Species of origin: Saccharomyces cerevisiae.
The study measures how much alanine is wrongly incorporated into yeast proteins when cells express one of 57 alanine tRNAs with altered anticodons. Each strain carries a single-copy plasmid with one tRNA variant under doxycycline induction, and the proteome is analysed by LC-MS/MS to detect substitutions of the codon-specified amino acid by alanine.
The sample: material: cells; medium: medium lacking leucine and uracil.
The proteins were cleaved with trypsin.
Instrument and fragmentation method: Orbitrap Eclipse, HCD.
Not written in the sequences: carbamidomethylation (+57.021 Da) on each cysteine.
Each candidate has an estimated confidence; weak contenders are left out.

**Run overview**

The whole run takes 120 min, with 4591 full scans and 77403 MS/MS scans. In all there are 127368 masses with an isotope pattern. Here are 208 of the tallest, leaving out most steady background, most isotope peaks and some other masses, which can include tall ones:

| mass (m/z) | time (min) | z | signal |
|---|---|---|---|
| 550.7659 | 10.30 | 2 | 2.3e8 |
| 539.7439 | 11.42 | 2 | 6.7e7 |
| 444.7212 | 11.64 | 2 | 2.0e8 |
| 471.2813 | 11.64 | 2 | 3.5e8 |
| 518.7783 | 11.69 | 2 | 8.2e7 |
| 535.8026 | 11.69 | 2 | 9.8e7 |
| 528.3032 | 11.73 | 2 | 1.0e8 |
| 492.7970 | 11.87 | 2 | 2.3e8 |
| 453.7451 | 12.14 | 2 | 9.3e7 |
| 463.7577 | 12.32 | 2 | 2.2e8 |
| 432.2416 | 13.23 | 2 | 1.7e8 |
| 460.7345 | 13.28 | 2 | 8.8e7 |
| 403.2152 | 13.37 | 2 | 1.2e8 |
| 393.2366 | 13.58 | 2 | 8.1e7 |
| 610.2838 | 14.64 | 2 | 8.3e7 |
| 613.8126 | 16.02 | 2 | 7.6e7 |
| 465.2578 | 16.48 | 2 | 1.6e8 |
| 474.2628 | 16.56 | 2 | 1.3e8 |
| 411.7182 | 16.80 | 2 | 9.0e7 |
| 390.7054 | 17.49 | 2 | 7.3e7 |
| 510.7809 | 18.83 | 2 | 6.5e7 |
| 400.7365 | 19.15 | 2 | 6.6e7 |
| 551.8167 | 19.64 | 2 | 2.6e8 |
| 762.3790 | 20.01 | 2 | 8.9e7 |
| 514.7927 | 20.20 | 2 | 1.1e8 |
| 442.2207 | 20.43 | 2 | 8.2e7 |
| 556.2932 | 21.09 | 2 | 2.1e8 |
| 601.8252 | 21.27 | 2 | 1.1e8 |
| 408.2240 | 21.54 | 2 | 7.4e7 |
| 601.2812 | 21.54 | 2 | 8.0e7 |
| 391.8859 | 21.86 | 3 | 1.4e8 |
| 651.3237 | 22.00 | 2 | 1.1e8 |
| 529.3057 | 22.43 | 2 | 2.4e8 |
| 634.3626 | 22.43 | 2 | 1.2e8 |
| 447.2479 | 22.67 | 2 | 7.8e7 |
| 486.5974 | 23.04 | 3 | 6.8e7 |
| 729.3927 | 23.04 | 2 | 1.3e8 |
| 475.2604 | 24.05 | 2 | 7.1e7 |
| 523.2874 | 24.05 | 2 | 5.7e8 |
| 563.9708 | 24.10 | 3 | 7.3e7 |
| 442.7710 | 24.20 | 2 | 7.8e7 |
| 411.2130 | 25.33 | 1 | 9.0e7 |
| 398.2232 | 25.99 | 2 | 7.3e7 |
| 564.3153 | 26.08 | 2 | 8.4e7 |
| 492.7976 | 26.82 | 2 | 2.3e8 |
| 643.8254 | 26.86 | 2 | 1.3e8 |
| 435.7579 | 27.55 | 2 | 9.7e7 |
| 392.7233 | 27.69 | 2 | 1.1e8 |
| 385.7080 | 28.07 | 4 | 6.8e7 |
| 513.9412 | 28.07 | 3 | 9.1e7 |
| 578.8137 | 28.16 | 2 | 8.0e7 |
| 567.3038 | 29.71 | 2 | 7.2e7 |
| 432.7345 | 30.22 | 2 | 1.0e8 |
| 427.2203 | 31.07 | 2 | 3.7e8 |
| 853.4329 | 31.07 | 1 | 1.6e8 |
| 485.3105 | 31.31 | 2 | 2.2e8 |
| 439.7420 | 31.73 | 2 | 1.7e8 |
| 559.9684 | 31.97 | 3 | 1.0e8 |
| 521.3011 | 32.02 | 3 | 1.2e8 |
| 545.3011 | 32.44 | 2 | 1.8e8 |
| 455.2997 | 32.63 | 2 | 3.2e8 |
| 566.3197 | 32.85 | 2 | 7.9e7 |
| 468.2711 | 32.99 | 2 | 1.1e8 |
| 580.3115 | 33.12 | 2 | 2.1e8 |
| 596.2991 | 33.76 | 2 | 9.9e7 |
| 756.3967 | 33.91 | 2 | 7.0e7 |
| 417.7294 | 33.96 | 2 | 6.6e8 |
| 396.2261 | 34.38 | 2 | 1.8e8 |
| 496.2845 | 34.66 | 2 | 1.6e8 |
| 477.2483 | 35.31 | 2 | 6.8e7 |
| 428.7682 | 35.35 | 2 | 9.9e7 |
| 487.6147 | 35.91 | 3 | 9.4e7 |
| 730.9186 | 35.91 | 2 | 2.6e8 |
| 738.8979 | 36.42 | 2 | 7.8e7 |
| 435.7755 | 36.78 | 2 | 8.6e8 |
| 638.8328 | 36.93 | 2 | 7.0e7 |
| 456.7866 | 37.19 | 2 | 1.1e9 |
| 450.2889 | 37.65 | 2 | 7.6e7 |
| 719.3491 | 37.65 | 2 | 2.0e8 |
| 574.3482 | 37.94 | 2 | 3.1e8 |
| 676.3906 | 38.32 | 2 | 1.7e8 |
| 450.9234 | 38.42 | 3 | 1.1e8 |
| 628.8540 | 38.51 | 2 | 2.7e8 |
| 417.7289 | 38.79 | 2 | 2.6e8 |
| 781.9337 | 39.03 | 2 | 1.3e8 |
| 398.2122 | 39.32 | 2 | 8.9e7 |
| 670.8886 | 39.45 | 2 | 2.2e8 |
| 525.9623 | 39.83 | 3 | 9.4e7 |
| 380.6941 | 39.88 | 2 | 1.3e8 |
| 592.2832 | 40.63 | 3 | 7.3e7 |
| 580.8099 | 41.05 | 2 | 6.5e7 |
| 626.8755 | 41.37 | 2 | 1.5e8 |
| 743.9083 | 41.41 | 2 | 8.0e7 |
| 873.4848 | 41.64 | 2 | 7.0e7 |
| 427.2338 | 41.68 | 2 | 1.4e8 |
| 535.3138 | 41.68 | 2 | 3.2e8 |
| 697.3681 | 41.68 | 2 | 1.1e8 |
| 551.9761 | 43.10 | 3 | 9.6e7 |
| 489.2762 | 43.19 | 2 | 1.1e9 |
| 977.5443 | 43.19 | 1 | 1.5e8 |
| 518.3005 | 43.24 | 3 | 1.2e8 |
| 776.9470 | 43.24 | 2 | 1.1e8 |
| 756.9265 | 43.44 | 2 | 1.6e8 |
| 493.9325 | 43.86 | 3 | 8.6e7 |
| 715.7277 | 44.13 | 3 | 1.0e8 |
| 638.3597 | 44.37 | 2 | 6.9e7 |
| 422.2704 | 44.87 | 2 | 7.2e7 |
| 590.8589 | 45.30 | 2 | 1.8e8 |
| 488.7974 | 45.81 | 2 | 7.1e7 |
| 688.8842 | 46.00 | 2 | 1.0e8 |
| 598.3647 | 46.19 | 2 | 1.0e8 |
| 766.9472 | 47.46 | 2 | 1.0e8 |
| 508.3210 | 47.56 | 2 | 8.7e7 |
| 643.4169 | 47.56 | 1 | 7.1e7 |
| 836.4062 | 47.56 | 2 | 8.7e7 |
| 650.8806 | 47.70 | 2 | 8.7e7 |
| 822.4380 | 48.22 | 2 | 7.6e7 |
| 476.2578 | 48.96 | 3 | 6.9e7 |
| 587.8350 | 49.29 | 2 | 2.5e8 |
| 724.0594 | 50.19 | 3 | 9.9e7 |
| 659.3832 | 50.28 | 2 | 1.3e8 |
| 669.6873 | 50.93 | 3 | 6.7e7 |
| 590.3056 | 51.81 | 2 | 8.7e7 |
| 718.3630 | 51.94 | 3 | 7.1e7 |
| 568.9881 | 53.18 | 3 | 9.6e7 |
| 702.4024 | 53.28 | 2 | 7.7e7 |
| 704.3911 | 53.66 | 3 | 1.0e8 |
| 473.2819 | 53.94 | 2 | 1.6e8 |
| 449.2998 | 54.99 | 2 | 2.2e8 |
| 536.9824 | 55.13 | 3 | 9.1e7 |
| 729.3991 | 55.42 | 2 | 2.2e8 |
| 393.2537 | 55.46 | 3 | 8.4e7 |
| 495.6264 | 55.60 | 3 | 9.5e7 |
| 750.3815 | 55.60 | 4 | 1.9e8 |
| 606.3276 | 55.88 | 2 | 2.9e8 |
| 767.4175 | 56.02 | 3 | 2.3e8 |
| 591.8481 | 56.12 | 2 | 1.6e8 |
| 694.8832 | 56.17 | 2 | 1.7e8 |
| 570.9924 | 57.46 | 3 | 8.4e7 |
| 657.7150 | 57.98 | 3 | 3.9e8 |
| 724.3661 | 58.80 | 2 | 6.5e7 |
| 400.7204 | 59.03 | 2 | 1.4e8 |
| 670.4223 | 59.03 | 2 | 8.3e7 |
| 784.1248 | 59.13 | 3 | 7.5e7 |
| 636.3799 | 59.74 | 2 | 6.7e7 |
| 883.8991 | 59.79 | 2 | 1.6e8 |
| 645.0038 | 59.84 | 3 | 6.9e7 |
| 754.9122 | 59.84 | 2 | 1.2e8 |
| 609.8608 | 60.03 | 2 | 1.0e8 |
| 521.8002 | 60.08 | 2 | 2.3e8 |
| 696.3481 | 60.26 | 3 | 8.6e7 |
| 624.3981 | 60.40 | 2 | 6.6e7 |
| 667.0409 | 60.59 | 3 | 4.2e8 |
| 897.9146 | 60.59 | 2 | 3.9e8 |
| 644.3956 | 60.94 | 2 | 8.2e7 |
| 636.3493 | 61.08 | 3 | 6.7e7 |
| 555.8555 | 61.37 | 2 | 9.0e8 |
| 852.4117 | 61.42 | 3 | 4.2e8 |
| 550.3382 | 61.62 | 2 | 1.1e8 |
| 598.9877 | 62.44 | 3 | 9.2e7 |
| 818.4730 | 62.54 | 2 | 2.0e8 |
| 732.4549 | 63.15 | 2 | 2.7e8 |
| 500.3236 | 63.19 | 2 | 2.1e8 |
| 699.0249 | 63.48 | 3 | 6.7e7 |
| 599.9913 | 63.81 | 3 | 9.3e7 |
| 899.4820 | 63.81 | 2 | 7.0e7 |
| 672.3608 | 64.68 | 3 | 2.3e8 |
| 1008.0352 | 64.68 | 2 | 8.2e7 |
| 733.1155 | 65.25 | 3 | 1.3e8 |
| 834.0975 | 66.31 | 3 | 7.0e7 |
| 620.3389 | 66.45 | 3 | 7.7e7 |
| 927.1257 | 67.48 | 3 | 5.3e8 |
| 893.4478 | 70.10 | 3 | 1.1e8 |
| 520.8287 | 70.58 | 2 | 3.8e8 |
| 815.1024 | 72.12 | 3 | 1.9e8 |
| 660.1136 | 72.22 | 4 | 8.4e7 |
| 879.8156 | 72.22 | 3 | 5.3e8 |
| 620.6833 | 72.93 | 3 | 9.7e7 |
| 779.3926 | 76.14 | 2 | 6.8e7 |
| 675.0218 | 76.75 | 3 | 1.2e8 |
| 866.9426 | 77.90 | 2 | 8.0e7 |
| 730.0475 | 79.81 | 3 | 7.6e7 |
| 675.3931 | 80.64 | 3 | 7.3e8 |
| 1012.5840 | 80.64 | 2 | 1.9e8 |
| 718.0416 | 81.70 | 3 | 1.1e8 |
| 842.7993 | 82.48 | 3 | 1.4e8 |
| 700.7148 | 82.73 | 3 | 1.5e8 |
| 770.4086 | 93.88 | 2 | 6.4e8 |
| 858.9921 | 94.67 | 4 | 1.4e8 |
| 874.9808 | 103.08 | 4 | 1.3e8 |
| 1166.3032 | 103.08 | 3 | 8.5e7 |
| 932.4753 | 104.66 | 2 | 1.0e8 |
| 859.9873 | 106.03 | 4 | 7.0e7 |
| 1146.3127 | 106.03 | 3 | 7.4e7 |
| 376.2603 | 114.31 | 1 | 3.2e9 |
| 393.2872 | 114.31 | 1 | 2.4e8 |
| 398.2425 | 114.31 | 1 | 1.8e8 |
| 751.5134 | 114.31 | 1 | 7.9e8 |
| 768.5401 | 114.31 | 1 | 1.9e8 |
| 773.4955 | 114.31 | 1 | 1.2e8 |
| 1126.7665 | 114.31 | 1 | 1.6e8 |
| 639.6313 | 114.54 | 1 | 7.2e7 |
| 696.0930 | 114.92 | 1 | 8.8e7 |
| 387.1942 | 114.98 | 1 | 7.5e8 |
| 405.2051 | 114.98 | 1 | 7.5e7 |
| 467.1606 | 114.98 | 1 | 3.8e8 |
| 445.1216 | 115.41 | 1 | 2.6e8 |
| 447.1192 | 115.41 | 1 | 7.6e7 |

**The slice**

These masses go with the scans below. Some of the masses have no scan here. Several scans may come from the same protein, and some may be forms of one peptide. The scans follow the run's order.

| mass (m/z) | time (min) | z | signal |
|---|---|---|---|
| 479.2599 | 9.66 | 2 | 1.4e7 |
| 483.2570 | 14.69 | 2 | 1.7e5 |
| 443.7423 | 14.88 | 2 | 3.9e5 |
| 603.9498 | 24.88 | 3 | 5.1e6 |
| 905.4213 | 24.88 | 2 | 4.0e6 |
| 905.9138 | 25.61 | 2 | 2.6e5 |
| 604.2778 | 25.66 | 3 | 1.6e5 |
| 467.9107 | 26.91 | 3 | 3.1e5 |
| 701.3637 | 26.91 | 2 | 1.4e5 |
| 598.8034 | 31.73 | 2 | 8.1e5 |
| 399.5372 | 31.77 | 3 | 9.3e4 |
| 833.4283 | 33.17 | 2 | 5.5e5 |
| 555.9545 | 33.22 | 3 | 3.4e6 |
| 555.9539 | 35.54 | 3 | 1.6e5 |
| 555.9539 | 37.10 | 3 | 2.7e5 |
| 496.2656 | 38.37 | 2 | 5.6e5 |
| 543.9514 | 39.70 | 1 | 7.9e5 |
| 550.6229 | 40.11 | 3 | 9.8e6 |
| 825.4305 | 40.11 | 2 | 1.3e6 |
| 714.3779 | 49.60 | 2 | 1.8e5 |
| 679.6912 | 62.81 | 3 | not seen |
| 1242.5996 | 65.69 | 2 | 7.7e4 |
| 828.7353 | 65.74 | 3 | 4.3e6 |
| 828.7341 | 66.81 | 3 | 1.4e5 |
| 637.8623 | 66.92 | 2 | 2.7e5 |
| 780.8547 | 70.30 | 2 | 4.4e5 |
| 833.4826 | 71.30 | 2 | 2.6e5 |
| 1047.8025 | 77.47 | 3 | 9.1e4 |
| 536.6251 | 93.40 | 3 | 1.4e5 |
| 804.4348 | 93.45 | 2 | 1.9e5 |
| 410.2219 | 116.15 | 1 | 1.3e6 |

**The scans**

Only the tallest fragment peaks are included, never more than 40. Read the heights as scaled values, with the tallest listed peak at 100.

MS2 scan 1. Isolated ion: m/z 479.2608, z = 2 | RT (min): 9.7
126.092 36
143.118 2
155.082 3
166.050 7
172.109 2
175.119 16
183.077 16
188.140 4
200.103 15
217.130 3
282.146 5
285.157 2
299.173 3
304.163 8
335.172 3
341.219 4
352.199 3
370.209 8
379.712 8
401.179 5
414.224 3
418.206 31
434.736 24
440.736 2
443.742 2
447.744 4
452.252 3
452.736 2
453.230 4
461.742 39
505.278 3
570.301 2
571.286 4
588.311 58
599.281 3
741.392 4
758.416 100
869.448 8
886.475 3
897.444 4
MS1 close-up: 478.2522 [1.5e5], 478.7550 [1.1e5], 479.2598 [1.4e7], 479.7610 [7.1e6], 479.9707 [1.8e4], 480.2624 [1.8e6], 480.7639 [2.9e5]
Ranked matches:
  AQK[+42.0106]K[+42.0106]NER (high, 90%)
Peak identities: 175.119 -> y1; 304.163 -> y2; 418.206 -> y3; 588.311 -> y4; 758.416 -> y5; 379.712 -> y5++; 886.475 -> y6; 443.742 -> y6++; 200.103 -> b2; 370.209 -> b3; 401.179 -> y3-NH3; 570.301 -> y4-H2O; 571.286 -> y4-NH3; 741.392 -> y5-NH3; 869.448 -> y6-NH3; 434.736 -> y6-H2O++; 183.077 -> b2-NH3; 352.199 -> b3-H2O; 172.109 -> a2; 285.157 -> int K[+42.0106]N; 299.173 -> int QK[+42.0106]; 341.219 -> int K[+42.0106]K[+42.0106]; 126.092 -> imm K(ac)-NH3; 143.118 -> imm K(ac)

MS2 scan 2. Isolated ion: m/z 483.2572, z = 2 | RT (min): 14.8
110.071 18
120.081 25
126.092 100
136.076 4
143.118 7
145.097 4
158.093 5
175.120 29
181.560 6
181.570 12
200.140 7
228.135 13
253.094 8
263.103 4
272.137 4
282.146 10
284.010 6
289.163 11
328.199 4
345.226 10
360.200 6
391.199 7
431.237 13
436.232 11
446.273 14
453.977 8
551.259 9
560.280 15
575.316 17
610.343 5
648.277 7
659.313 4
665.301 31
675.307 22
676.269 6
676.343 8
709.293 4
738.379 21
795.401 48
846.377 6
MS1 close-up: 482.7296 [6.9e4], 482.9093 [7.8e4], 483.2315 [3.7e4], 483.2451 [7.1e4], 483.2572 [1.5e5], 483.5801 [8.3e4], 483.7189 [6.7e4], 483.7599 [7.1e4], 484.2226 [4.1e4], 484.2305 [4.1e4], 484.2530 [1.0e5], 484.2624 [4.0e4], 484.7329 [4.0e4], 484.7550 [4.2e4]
Ranked matches:
  K[+42.0106]GYETK[+42.0106]R (high, 90%)
Peak identities: 175.120 -> y1; 345.226 -> y2; 446.273 -> y3; 575.316 -> y4; 738.379 -> y5; 795.401 -> y6; 228.135 -> b2; 391.199 -> b3; 158.093 -> y1-NH3; 328.199 -> y2-NH3; 143.118 -> a1; 200.140 -> a2; 126.092 -> imm K(ac)-NH3; 136.076 -> imm Y

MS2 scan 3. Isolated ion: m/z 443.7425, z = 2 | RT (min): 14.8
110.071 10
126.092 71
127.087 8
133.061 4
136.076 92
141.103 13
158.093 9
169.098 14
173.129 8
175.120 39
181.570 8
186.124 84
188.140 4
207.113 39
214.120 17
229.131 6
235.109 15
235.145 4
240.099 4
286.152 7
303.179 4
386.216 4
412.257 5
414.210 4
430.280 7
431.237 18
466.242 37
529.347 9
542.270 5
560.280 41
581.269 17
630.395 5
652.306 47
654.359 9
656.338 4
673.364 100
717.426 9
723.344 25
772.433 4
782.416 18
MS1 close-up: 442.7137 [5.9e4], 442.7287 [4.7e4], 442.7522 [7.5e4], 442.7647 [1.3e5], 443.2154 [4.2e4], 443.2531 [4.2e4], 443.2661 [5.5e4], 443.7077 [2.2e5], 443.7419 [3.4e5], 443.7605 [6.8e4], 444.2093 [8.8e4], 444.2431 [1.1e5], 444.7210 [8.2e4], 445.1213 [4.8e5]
Ranked matches:
  NVLEQQR (very high, 99%)
Peak identities: 175.120 -> y1; 303.179 -> y2; 431.237 -> y3; 560.280 -> y4; 673.364 -> y5; 772.433 -> y6; 214.120 -> b2; 158.093 -> y1-NH3; 286.152 -> y2-NH3; 414.210 -> y3-NH3; 542.270 -> y4-H2O; 656.338 -> y5-NH3; 186.124 -> a2

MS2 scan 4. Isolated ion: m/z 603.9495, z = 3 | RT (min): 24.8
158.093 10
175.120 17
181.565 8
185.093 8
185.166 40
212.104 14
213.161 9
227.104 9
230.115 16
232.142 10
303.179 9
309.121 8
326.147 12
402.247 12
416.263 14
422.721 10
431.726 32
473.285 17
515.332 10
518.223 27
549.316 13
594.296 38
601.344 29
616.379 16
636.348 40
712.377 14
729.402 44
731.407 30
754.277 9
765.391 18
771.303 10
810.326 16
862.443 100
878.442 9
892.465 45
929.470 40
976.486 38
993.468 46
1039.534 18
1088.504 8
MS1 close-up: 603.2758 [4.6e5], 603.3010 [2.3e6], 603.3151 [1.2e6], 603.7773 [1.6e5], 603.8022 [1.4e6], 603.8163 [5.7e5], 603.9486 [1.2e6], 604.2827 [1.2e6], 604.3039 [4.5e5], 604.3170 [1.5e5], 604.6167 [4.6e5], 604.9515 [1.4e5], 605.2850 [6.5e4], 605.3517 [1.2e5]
Ranked matches:
  NANDNNQFYQQK[+42.0106]QR (very high, 99%)
Peak identities: 175.120 -> y1; 303.179 -> y2; 473.285 -> y3; 601.344 -> y4; 729.402 -> y5; 892.465 -> y6; 1039.534 -> y7; 771.303 -> b7; 712.377 -> y5-NH3; 754.277 -> b7-NH3; 158.093 -> a2

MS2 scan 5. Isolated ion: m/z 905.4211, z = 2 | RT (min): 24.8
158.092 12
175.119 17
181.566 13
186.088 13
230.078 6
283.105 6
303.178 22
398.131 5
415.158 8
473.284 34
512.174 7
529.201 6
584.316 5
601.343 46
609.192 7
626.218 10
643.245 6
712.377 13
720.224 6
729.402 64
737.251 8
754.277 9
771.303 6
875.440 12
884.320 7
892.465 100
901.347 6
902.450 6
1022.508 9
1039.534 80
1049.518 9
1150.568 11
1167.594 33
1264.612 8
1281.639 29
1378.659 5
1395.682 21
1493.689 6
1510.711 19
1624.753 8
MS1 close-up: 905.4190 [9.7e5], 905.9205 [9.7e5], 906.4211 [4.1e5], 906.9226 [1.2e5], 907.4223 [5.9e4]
Same neutral mass as scan 4, at another charge and at about the same time. Recurring here: that scan's b7, y1, y2, y3, y4, y5, y6 and y7.
Ranked matches:
  NANDNNQFYQQK[+42.0106]QR (very high, 99%)
Peak identities: 175.119 -> y1; 303.178 -> y2; 473.284 -> y3; 601.343 -> y4; 729.402 -> y5; 892.465 -> y6; 1039.534 -> y7; 1167.594 -> y8; 1281.639 -> y9; 1395.682 -> y10; 1510.711 -> y11; 1624.753 -> y12; 186.088 -> b2; 415.158 -> b4; 529.201 -> b5; 643.245 -> b6; 771.303 -> b7; 584.316 -> y4-NH3; 712.377 -> y5-NH3; 875.440 -> y6-NH3; 1022.508 -> y7-NH3; 1150.568 -> y8-NH3; 1264.612 -> y9-NH3; 1378.659 -> y10-NH3; 1493.689 -> y11-NH3; 283.105 -> b3-NH3; 398.131 -> b4-NH3; 512.174 -> b5-NH3; 626.218 -> b6-NH3; 754.277 -> b7-NH3; 901.347 -> b8-NH3; 158.092 -> a2; 230.078 -> int ND

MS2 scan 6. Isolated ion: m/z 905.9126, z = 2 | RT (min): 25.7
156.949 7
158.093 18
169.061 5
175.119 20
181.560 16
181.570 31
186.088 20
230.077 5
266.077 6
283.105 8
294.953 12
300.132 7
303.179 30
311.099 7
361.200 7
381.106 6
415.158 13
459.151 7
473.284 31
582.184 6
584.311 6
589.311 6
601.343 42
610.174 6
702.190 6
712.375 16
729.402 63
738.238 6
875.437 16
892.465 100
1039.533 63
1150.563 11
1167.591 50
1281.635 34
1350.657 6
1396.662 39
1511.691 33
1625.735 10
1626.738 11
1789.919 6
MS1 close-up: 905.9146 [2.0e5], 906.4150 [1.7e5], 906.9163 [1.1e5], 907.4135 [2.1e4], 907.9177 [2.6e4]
Relative to scan 5, this peptide measures about 0.98 Da heavier. Shared peaks include scan 5's y2, y3, y4, y5, y6, y7, y8 and y9. Moved by the same mass: that scan's y10 to 1396.662, y11 to 1511.691, y12 to 1625.735.
Ranked matches:
  NANDN[+0.9840]NQFYQQK[+42.0106]QR (high, 90%)
Peak identities: 175.119 -> y1; 303.179 -> y2; 473.284 -> y3; 601.343 -> y4; 729.402 -> y5; 892.465 -> y6; 1039.533 -> y7; 1167.591 -> y8; 1281.635 -> y9; 1396.662 -> y10; 1511.691 -> y11; 1625.735 -> y12; 186.088 -> b2; 300.132 -> b3; 415.158 -> b4; 584.311 -> y4-NH3; 712.375 -> y5-NH3; 875.437 -> y6-NH3; 1150.563 -> y8-NH3; 169.061 -> b2-NH3; 283.105 -> b3-NH3; 158.093 -> a2; 230.077 -> int ND; 459.151 -> int NDN[+0.9840]N; 1626.738 -> y12 M+1

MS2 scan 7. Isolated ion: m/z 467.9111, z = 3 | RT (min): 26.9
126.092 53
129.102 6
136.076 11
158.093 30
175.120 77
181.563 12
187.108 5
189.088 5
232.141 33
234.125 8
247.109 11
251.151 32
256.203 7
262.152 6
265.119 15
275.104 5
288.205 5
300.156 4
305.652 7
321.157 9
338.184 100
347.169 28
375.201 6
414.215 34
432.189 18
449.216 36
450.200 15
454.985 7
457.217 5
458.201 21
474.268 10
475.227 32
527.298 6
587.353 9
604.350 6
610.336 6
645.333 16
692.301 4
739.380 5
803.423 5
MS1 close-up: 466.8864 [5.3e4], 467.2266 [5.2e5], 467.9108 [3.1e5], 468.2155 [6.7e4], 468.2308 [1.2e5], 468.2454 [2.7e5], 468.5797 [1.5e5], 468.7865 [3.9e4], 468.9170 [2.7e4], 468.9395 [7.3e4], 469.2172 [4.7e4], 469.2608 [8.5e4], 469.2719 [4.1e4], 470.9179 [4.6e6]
Ranked matches:
  LHYLTEK[+42.0106]QDGR (very high, 99%)
Peak identities: 175.120 -> y1; 232.141 -> y2; 347.169 -> y3; 475.227 -> y4; 645.333 -> y5; 251.151 -> b2; 414.215 -> b3; 527.298 -> b4; 158.093 -> y1-NH3; 457.217 -> y4-H2O; 458.201 -> y4-NH3; 610.336 -> b5-H2O; 739.380 -> b6-H2O; 300.156 -> int EK[+42.0106]; 126.092 -> imm K(ac)-NH3; 136.076 -> imm Y

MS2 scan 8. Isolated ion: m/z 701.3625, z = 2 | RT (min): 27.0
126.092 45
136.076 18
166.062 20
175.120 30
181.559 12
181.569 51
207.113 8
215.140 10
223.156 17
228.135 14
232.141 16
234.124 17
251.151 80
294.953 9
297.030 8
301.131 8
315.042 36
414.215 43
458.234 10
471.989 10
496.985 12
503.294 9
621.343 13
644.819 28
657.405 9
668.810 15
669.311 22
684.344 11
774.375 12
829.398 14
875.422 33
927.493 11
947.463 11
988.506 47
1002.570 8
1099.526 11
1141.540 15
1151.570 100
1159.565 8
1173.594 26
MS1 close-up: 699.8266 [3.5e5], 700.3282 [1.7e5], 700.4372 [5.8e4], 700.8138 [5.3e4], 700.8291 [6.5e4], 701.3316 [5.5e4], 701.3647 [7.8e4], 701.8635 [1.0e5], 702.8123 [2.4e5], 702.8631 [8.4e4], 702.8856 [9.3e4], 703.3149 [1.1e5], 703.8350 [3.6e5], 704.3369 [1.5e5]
Same neutral mass as scan 7, in a different charge state and at about the same time. Recurring here: scan 7's b2, b3, y1 and y2.
Ranked matches:
  LHYLTEK[+42.0106]QDGR (very high, 99%)
Peak identities: 175.120 -> y1; 232.141 -> y2; 774.375 -> y6; 875.422 -> y7; 988.506 -> y8; 1151.570 -> y9; 644.819 -> y10++; 251.151 -> b2; 414.215 -> b3; 927.493 -> b7; 223.156 -> a2; 215.140 -> int LT; 301.131 -> int HY; 126.092 -> imm K(ac)-NH3; 136.076 -> imm Y

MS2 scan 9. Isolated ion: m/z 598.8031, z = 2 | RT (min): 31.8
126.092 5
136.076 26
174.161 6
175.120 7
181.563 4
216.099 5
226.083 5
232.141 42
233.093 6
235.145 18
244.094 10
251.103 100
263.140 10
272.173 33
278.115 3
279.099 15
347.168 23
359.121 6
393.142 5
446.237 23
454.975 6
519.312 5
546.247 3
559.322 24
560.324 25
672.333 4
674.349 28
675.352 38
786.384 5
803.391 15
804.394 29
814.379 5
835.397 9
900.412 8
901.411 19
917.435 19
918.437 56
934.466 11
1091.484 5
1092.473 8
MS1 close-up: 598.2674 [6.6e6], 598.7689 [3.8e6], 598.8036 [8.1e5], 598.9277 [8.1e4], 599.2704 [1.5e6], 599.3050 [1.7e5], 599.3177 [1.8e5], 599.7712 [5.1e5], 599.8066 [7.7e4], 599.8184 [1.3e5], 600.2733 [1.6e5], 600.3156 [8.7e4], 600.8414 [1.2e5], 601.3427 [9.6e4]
Ranked matches:
  YVVYK[+42.0106]DDPR (very high, 99%)
Peak identities: 175.120 -> y1; 272.173 -> y2; 672.333 -> y5; 835.397 -> y6; 934.466 -> y7; 263.140 -> b2; 917.435 -> y7-NH3; 235.145 -> a2; 126.092 -> imm K(ac)-NH3; 136.076 -> imm Y

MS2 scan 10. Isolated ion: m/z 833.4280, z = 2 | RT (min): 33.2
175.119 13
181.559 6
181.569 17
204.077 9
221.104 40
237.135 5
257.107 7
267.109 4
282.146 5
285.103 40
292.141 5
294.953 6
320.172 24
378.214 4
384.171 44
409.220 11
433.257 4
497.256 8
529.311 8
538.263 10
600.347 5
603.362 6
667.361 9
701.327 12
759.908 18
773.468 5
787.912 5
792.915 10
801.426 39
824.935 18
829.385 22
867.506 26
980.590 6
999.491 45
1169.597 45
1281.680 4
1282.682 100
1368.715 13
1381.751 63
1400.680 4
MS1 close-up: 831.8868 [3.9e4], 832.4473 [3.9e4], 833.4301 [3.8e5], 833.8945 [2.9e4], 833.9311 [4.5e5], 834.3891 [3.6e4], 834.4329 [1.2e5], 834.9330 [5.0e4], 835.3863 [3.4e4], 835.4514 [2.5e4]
Ranked matches:
  M[+15.9949]HVLK[+42.0106]K[+42.0106]QYEAYR (high, 90%)
Peak identities: 175.119 -> y1; 409.220 -> y3; 538.263 -> y4; 701.327 -> y5; 829.385 -> y6; 999.491 -> y7; 1169.597 -> y8; 1282.682 -> y9; 1381.751 -> y10; 759.908 -> y11++; 285.103 -> b2; 384.171 -> b3; 497.256 -> b4; 667.361 -> b5; 320.172 -> y2-H2O; 221.104 -> b2-CH4SO; 433.257 -> b4-CH4SO; 603.362 -> b5-CH4SO; 773.468 -> b6-CH4SO; 257.107 -> a2; 801.426 -> parent-CH4SO++; 237.135 -> int HV

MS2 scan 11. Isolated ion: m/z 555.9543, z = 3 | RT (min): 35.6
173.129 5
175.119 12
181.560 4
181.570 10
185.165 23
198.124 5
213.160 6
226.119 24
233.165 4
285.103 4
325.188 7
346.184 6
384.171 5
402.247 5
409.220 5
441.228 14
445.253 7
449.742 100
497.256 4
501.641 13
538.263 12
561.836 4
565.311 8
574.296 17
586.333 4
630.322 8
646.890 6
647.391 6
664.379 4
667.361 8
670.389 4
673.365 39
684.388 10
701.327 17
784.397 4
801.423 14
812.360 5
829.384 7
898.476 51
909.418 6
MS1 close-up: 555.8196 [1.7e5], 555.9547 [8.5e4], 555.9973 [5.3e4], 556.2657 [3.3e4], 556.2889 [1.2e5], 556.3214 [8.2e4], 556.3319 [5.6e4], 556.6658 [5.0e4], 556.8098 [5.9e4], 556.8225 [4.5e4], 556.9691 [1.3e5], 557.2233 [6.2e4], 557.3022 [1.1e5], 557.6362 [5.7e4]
The same neutral mass as scan 10, at another charge, but 2 min later. The peaks in common include that scan's b3, b4, b5, y1, y3, y4, y5 and y6.
Ranked matches:
  M[+15.9949]HVLK[+42.0106]K[+42.0106]QYEAYR (high, 90%)
Peak identities: 175.119 -> y1; 409.220 -> y3; 538.263 -> y4; 701.327 -> y5; 829.384 -> y6; 285.103 -> b2; 384.171 -> b3; 497.256 -> b4; 667.361 -> b5; 812.360 -> y6-NH3

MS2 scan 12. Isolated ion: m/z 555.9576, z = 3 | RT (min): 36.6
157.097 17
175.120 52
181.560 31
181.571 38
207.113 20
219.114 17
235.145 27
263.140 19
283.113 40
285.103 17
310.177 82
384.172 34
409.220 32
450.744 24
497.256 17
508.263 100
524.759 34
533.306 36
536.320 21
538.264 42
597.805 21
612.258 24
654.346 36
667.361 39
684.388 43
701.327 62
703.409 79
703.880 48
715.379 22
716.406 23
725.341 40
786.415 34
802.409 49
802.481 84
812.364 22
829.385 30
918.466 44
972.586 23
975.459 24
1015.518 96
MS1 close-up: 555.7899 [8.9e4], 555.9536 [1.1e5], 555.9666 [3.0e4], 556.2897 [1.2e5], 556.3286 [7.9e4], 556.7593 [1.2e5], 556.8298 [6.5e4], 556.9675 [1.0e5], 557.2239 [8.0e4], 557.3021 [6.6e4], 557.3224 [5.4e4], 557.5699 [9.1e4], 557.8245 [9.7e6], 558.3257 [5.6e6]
The same neutral mass as scan 10, at another charge, but 3 min later. Recurring here: that scan's b3, b4, b5, y1, y3, y4, y5 and y6.
Ranked matches:
  M[+15.9949]HVLK[+42.0106]K[+42.0106]QYEAYR (high, 90%)
Peak identities: 175.120 -> y1; 409.220 -> y3; 538.264 -> y4; 701.327 -> y5; 829.385 -> y6; 285.103 -> b2; 384.172 -> b3; 497.256 -> b4; 667.361 -> b5; 812.364 -> y6-NH3

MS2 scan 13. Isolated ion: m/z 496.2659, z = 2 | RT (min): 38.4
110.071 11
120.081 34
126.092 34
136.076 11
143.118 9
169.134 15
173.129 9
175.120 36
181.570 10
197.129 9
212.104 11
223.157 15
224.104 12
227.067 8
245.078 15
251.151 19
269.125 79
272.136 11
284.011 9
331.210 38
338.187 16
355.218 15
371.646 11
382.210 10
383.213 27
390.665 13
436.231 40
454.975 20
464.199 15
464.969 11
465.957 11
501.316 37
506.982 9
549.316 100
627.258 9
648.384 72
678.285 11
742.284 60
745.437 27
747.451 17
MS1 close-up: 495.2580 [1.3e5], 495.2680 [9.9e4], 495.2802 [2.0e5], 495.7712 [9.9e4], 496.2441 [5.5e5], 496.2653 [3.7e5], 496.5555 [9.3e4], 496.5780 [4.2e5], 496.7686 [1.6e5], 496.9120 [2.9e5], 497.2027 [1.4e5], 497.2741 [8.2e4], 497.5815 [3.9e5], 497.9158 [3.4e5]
Ranked matches:
  EDVFK[+42.0106]GVR (very high, 99%)
Peak identities: 175.120 -> y1; 331.210 -> y3; 501.316 -> y4; 648.384 -> y5; 747.451 -> y6; 245.078 -> b2; 227.067 -> b2-H2O; 120.081 -> imm F; 126.092 -> imm K(ac)-NH3; 143.118 -> imm K(ac)
Likely also present: HIM[+15.9949]DNDPVLFNR (3+, m/z 496.25): 251.151 -> b2; 436.231 -> y3; 549.316 -> y4; 627.258 -> b5; 742.284 -> b6; 745.437 -> y6

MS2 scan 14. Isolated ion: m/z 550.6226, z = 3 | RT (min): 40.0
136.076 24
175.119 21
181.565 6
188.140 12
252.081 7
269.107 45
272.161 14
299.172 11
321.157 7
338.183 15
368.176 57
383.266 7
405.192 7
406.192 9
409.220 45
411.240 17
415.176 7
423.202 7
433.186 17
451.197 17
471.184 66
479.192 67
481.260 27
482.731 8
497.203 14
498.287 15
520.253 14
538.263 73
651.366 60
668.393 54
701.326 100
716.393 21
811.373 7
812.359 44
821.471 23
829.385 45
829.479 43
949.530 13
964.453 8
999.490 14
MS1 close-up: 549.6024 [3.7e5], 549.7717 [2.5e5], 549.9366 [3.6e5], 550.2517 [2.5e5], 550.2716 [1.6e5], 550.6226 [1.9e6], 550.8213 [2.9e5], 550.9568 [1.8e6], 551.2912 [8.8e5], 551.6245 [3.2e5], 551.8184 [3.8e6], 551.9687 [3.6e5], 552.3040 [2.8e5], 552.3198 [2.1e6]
Relative to scan 11, the neutral mass is about 16.00 Da lighter. Shared peaks include that scan's y1, y3, y4, y5 and y6. Moved by the same mass: scan 11's b2 to 269.107, b3 to 368.176, b4 to 481.260, b5 to 651.366.
Ranked matches:
  MHVLK[+42.0106]K[+42.0106]QYEAYR (high, 90%)
Peak identities: 175.119 -> y1; 338.183 -> y2; 409.220 -> y3; 538.263 -> y4; 701.326 -> y5; 829.385 -> y6; 999.490 -> y7; 269.107 -> b2; 368.176 -> b3; 481.260 -> b4; 651.366 -> b5; 821.471 -> b6; 411.240 -> b6++; 949.530 -> b7; 321.157 -> y2-NH3; 520.253 -> y4-H2O; 811.373 -> y6-H2O; 812.359 -> y6-NH3; 406.192 -> y6-H2O++; 299.172 -> int K[+42.0106]Q; 383.266 -> int VLK[+42.0106]; 136.076 -> imm Y

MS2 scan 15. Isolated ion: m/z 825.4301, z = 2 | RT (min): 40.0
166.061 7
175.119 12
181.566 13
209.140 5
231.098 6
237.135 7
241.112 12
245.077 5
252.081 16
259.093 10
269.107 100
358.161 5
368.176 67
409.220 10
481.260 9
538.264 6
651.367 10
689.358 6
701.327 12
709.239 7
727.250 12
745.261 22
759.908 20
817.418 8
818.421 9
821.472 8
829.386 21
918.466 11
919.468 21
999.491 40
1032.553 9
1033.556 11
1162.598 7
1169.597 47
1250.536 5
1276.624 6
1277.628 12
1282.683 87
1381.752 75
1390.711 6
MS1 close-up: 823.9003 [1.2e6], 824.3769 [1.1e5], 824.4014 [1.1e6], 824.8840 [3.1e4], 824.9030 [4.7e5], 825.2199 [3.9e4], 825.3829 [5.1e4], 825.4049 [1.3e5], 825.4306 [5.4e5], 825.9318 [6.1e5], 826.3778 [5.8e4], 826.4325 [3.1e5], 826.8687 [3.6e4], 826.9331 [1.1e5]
Same neutral mass as scan 14, at another charge and at about the same time. Shared peaks include scan 14's b5, b6, y1, y3, y4, y5, y6 and y7.
Ranked matches:
  MHVLK[+42.0106]K[+42.0106]QYEAYR (high, 90%)
Peak identities: 175.119 -> y1; 409.220 -> y3; 538.264 -> y4; 701.327 -> y5; 829.386 -> y6; 999.491 -> y7; 1169.597 -> y8; 1282.683 -> y9; 1381.752 -> y10; 759.908 -> y11++; 269.107 -> b2; 368.176 -> b3; 481.260 -> b4; 651.367 -> b5; 821.472 -> b6; 241.112 -> a2; 209.140 -> int HV-CO; 237.135 -> int HV

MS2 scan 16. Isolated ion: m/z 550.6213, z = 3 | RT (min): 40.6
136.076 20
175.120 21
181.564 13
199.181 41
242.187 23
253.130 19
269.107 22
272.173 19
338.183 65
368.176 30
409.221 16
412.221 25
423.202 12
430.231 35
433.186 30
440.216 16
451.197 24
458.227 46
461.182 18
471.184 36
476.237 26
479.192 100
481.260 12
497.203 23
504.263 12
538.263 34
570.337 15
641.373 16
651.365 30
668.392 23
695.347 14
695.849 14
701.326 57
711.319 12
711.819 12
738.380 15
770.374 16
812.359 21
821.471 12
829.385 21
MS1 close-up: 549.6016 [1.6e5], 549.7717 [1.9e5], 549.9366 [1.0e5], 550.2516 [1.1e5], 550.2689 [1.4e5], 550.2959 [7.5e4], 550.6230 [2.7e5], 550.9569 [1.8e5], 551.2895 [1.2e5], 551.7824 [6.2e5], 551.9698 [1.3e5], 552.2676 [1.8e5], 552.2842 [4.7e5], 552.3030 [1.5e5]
The same neutral mass as scan 15, at another charge. The peaks in common include that scan's b4, b5, b6, y1, y3, y4, y5 and y6.
Ranked matches:
  MHVLK[+42.0106]K[+42.0106]QYEAYR (high, 90%)
Peak identities: 175.120 -> y1; 338.183 -> y2; 409.221 -> y3; 538.263 -> y4; 701.326 -> y5; 829.385 -> y6; 269.107 -> b2; 368.176 -> b3; 481.260 -> b4; 651.365 -> b5; 821.471 -> b6; 738.380 -> b11++; 812.359 -> y6-NH3; 136.076 -> imm Y

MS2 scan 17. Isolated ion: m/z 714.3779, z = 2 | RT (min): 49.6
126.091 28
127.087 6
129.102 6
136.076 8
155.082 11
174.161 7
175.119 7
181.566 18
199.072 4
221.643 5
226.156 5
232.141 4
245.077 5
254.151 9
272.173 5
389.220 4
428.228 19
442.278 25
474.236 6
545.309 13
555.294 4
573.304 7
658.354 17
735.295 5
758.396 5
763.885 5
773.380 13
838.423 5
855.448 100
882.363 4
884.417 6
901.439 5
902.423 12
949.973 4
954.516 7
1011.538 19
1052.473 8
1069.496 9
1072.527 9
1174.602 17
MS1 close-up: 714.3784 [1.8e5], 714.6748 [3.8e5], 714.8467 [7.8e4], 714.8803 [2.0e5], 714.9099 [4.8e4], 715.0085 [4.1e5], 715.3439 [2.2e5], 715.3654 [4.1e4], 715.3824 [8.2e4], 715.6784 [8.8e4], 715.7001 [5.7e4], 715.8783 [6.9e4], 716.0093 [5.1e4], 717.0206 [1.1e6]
Ranked matches:
  GPVYGVPPQGGFPR (very high, 99%)
Peak identities: 175.119 -> y1; 272.173 -> y2; 758.396 -> y7; 855.448 -> y8; 428.228 -> y8++; 954.516 -> y9; 1011.538 -> y10; 1174.602 -> y11; 155.082 -> b2; 254.151 -> b3; 474.236 -> b5; 573.304 -> b6; 838.423 -> y8-NH3; 555.294 -> b6-H2O; 127.087 -> a2; 226.156 -> a3; 545.309 -> a6; 136.076 -> imm Y

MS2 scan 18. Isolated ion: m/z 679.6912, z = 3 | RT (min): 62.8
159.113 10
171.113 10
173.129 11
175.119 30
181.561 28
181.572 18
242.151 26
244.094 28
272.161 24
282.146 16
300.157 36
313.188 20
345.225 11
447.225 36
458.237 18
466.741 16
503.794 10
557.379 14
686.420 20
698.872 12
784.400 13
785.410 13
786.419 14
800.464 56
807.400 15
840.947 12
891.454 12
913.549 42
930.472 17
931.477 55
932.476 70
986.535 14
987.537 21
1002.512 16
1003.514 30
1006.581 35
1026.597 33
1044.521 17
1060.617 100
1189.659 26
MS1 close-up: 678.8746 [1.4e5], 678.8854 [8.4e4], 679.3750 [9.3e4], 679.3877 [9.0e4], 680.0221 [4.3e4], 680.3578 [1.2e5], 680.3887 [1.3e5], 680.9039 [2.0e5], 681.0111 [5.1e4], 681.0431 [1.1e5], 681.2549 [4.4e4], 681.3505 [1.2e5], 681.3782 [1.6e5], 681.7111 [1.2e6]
Ranked matches:
  DQLGNLENFPIHNSK[+42.0106]LR (high, 90%)
Peak identities: 175.119 -> y1; 1006.581 -> y8; 503.794 -> y8++; 698.872 -> y11++; 840.947 -> y14++; 244.094 -> b2

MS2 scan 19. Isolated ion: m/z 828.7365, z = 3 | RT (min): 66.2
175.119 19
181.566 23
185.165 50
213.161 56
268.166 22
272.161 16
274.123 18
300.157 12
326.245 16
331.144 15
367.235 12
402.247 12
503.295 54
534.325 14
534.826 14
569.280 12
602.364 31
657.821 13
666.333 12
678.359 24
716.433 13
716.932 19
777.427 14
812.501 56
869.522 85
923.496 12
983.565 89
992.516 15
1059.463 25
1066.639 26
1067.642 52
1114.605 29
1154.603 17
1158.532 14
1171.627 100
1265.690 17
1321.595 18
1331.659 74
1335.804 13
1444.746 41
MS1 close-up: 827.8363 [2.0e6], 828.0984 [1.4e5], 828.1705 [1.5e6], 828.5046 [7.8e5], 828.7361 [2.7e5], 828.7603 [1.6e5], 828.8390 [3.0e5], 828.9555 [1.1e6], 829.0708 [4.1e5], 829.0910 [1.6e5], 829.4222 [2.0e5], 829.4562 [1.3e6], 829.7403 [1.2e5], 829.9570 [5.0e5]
Ranked matches:
  DAITK[+42.0106]TSLGYAYVNFNDHEAGR (high, 90%)
Peak identities: 175.119 -> y1; 569.280 -> y5; 1059.463 -> y9; 1158.532 -> y10; 1321.595 -> y11; 300.157 -> b3; 272.161 -> a3

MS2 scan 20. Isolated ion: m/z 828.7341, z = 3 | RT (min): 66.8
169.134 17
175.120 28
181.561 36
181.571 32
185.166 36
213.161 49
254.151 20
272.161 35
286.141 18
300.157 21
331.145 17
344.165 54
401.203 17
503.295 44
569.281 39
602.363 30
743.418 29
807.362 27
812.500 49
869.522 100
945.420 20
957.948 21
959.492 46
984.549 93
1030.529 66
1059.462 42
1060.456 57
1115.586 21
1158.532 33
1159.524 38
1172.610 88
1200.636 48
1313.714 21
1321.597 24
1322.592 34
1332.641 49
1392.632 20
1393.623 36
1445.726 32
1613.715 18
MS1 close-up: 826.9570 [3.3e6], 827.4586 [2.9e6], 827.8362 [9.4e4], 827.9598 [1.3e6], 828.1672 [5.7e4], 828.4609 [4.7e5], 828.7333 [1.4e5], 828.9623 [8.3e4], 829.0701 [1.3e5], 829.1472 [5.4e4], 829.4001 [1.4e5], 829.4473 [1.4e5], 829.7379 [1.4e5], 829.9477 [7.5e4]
Same precursor as scan 19. The peaks in common include that scan's b3, y1, y5, y9, y10 and y11.
Ranked matches:
  DAITK[+42.0106]TSLGYAYVNFNDHEAGR (high, 90%)
Peak identities: 175.120 -> y1; 569.281 -> y5; 945.420 -> y8; 1059.462 -> y9; 1158.532 -> y10; 1321.597 -> y11; 1392.632 -> y12; 300.157 -> b3; 401.203 -> b4; 272.161 -> a3; 1322.592 -> y11 M+1

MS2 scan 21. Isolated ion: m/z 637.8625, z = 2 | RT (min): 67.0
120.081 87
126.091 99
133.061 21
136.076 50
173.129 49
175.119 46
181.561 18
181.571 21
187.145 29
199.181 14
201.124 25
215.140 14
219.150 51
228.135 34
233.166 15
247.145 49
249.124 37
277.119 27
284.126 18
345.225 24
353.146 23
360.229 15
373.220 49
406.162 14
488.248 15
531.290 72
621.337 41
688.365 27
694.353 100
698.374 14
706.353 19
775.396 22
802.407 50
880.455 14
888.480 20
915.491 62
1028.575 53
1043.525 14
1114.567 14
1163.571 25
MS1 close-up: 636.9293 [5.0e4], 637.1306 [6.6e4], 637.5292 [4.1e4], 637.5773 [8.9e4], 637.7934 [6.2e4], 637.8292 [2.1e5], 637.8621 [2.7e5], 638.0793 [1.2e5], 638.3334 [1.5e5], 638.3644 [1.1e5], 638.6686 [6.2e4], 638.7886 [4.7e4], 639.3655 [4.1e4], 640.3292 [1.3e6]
Ranked matches:
  FVILNSLDPTR (very high, 99%)
Peak identities: 175.119 -> y1; 373.220 -> y3; 488.248 -> y4; 688.365 -> y6; 802.407 -> y7; 915.491 -> y8; 1028.575 -> y9; 247.145 -> b2; 360.229 -> b3; 219.150 -> a2; 120.081 -> imm F

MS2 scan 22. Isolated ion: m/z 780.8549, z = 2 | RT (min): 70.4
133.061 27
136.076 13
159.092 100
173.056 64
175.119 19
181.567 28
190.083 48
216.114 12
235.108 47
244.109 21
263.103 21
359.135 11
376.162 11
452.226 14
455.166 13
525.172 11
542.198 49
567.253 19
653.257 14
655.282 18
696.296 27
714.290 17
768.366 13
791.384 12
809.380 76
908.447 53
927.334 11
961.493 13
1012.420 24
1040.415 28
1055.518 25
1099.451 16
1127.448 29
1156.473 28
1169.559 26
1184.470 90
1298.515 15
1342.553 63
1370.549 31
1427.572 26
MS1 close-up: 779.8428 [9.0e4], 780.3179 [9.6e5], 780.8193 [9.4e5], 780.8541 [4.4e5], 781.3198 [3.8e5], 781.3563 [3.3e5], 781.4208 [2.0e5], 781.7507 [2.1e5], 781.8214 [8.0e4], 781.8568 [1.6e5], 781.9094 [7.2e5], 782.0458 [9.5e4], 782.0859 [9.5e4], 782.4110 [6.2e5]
Ranked matches:
  DFENFVLEDYNR (very high, 99%)
Peak identities: 175.119 -> y1; 452.226 -> y3; 567.253 -> y4; 696.296 -> y5; 809.380 -> y6; 908.447 -> y7; 1055.518 -> y8; 1169.559 -> y9; 263.103 -> b2; 653.257 -> b5; 235.108 -> a2; 136.076 -> imm Y

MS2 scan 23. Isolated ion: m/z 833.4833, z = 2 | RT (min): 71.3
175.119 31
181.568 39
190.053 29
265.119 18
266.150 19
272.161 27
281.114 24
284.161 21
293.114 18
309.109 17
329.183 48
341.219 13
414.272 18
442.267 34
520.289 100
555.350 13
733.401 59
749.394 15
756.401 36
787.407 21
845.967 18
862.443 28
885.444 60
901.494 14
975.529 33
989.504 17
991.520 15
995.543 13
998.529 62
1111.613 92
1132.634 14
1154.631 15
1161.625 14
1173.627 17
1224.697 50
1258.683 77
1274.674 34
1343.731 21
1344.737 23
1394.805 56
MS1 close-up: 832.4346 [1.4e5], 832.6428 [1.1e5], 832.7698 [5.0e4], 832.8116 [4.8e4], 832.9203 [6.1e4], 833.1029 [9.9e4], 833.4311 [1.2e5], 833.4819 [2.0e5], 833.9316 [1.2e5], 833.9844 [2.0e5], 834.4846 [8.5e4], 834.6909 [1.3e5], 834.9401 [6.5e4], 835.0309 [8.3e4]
Ranked matches:
  TK[+42.0106]GLILIEGENPIAR (very high, 99%)
Peak identities: 175.119 -> y1; 756.401 -> y7; 885.444 -> y8; 998.529 -> y9; 1111.613 -> y10; 1224.697 -> y11; 1394.805 -> y13; 272.161 -> b2; 329.183 -> b3; 442.267 -> b4; 555.350 -> b5; 414.272 -> a4; 341.219 -> int K[+42.0106]GL

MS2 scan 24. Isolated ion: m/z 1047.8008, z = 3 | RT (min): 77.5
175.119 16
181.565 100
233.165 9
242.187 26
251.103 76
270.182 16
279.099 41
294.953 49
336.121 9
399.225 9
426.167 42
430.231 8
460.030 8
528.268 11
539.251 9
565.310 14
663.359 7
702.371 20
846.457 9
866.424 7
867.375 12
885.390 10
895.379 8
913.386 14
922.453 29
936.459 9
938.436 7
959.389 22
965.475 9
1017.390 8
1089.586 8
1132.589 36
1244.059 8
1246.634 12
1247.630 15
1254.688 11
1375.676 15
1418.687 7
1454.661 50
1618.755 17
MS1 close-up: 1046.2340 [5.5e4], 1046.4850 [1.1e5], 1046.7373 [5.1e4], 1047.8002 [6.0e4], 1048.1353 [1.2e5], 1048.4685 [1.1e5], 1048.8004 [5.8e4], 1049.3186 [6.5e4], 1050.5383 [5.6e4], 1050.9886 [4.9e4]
Ranked matches:
  DYFLYDGYEDEINEENPLGYHGYVAR (high, 90%)
Peak identities: 175.119 -> y1; 565.310 -> y5; 702.371 -> y6; 922.453 -> y8; 1132.589 -> y10; 1246.634 -> y11; 1375.676 -> y12; 1618.755 -> y14; 866.424 -> y15++; 279.099 -> b2; 426.167 -> b3; 539.251 -> b4; 251.103 -> a2; 336.121 -> int YDG; 1247.630 -> y11 M+1

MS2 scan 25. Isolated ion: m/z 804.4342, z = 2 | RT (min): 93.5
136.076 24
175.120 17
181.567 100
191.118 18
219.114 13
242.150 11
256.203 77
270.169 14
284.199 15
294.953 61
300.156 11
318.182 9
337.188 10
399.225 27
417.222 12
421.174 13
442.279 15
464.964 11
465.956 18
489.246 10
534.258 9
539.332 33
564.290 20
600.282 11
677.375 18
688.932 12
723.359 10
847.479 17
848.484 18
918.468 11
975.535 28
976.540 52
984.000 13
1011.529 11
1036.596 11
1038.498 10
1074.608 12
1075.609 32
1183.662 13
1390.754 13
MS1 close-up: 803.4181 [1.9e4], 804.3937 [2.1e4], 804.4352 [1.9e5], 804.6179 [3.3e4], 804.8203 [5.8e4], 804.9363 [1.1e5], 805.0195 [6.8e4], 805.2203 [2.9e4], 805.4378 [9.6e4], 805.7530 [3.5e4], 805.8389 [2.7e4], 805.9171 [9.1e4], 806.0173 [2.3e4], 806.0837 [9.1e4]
Ranked matches:
  AFSDLVQK[+42.0106]LFQNR (very high, 99%)
Peak identities: 175.120 -> y1; 417.222 -> y3; 564.290 -> y4; 677.375 -> y5; 847.479 -> y6; 975.535 -> y7; 1074.608 -> y8; 219.114 -> b2; 421.174 -> b4; 534.258 -> b5; 191.118 -> a2; 848.484 -> y6 M+1

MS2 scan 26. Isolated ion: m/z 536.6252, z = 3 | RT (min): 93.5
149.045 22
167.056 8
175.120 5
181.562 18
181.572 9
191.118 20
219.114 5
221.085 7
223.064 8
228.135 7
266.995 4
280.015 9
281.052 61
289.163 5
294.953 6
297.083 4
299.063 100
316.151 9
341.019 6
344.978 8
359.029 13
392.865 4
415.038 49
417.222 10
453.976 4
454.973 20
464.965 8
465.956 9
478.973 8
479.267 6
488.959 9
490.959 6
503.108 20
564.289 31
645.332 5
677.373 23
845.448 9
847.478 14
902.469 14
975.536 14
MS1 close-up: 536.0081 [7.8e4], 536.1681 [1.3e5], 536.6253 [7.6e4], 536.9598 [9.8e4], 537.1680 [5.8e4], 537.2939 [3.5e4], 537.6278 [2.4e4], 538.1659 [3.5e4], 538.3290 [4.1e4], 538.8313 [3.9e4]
Same neutral mass as scan 25, in a different charge state and at about the same time. Recurring here: that scan's b2, y1, y3, y4, y5, y6 and y7.
Ranked matches:
  AFSDLVQK[+42.0106]LFQNR (very high, 99%)
Peak identities: 175.120 -> y1; 289.163 -> y2; 417.222 -> y3; 564.289 -> y4; 677.373 -> y5; 847.478 -> y6; 975.536 -> y7; 219.114 -> b2; 191.118 -> a2; 316.151 -> int SDL

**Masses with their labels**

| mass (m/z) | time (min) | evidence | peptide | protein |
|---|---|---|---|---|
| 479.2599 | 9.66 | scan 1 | AQK[+42.0106]K[+42.0106]NER | PAB1 |
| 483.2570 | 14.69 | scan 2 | K[+42.0106]GYETK[+42.0106]R | CRM2 |
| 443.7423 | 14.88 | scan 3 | NVLEQQR | UBP12 |
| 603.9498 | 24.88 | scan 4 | NANDNNQFYQQK[+42.0106]QR | PAB1 |
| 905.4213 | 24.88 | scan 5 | NANDNNQFYQQK[+42.0106]QR | PAB1 |
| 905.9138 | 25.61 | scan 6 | NANDN[+0.9840]NQFYQQK[+42.0106]QR | PAB1 |
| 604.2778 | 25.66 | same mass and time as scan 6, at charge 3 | NANDN[+0.9840]NQFYQQK[+42.0106]QR | PAB1 |
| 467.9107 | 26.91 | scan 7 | LHYLTEK[+42.0106]QDGR | UBP12 |
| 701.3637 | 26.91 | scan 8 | LHYLTEK[+42.0106]QDGR | UBP12 |
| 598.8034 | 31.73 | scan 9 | YVVYK[+42.0106]DDPR | UBP12 |
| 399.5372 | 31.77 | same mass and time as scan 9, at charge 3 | YVVYK[+42.0106]DDPR | UBP12 |
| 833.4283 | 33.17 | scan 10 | M[+15.9949]HVLK[+42.0106]K[+42.0106]QYEAYR | PAB1 |
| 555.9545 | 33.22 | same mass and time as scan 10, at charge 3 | M[+15.9949]HVLK[+42.0106]K[+42.0106]QYEAYR | PAB1 |
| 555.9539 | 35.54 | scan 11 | M[+15.9949]HVLK[+42.0106]K[+42.0106]QYEAYR | PAB1 |
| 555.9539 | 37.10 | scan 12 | M[+15.9949]HVLK[+42.0106]K[+42.0106]QYEAYR | PAB1 |
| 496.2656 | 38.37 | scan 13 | EDVFK[+42.0106]GVR | CRM2 |
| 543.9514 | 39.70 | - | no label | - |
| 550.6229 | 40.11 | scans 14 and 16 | MHVLK[+42.0106]K[+42.0106]QYEAYR | PAB1 |
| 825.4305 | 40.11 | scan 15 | MHVLK[+42.0106]K[+42.0106]QYEAYR | PAB1 |
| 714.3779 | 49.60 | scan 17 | GPVYGVPPQGGFPR | PAB1 |
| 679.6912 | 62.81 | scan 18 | DQLGNLENFPIHNSK[+42.0106]LR | CRM2 |
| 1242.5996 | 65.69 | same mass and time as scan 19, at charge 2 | DAITK[+42.0106]TSLGYAYVNFNDHEAGR | PAB1 |
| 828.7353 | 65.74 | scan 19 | DAITK[+42.0106]TSLGYAYVNFNDHEAGR | PAB1 |
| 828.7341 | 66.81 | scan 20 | DAITK[+42.0106]TSLGYAYVNFNDHEAGR | PAB1 |
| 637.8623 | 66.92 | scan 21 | FVILNSLDPTR | CRM2 |
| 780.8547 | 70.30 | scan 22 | DFENFVLEDYNR | UBP12 |
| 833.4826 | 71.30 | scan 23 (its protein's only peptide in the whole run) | TK[+42.0106]GLILIEGENPIAR | ZNG1 (rests on one peptide) |
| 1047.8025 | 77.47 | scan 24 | DYFLYDGYEDEINEENPLGYHGYVAR | UBP12 |
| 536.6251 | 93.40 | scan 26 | AFSDLVQK[+42.0106]LFQNR | UBP12 |
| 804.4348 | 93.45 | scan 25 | AFSDLVQK[+42.0106]LFQNR | UBP12 |
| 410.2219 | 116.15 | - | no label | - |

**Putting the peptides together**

- Scans 1, 4, 5, 6, 10, 11, 12, 14, 15, 16, 17, 19 and 20: 5 peptides of Polyadenylate-binding protein, cytoplasmic and nuclear (PAB1, P04147). These scans cover residues 72-93, 294-312 and 479-506 of its 577 residues.
- Scans 2, 13, 18 and 21: 4 peptides of Homeostatic regulator of DAG (CRM2, Q12275). These scans cover residues 32-38, 393-403, 533-549 and 1309-1316 of its 1648 residues.
- Scans 3, 7, 8, 9, 22, 24, 25 and 26: 6 peptides of Ubiquitin carboxyl-terminal hydrolase 12 (UBP12, P39538). These scans cover residues 97-103, 156-167, 218-228, 390-428 and 1040-1048 of its 1254 residues.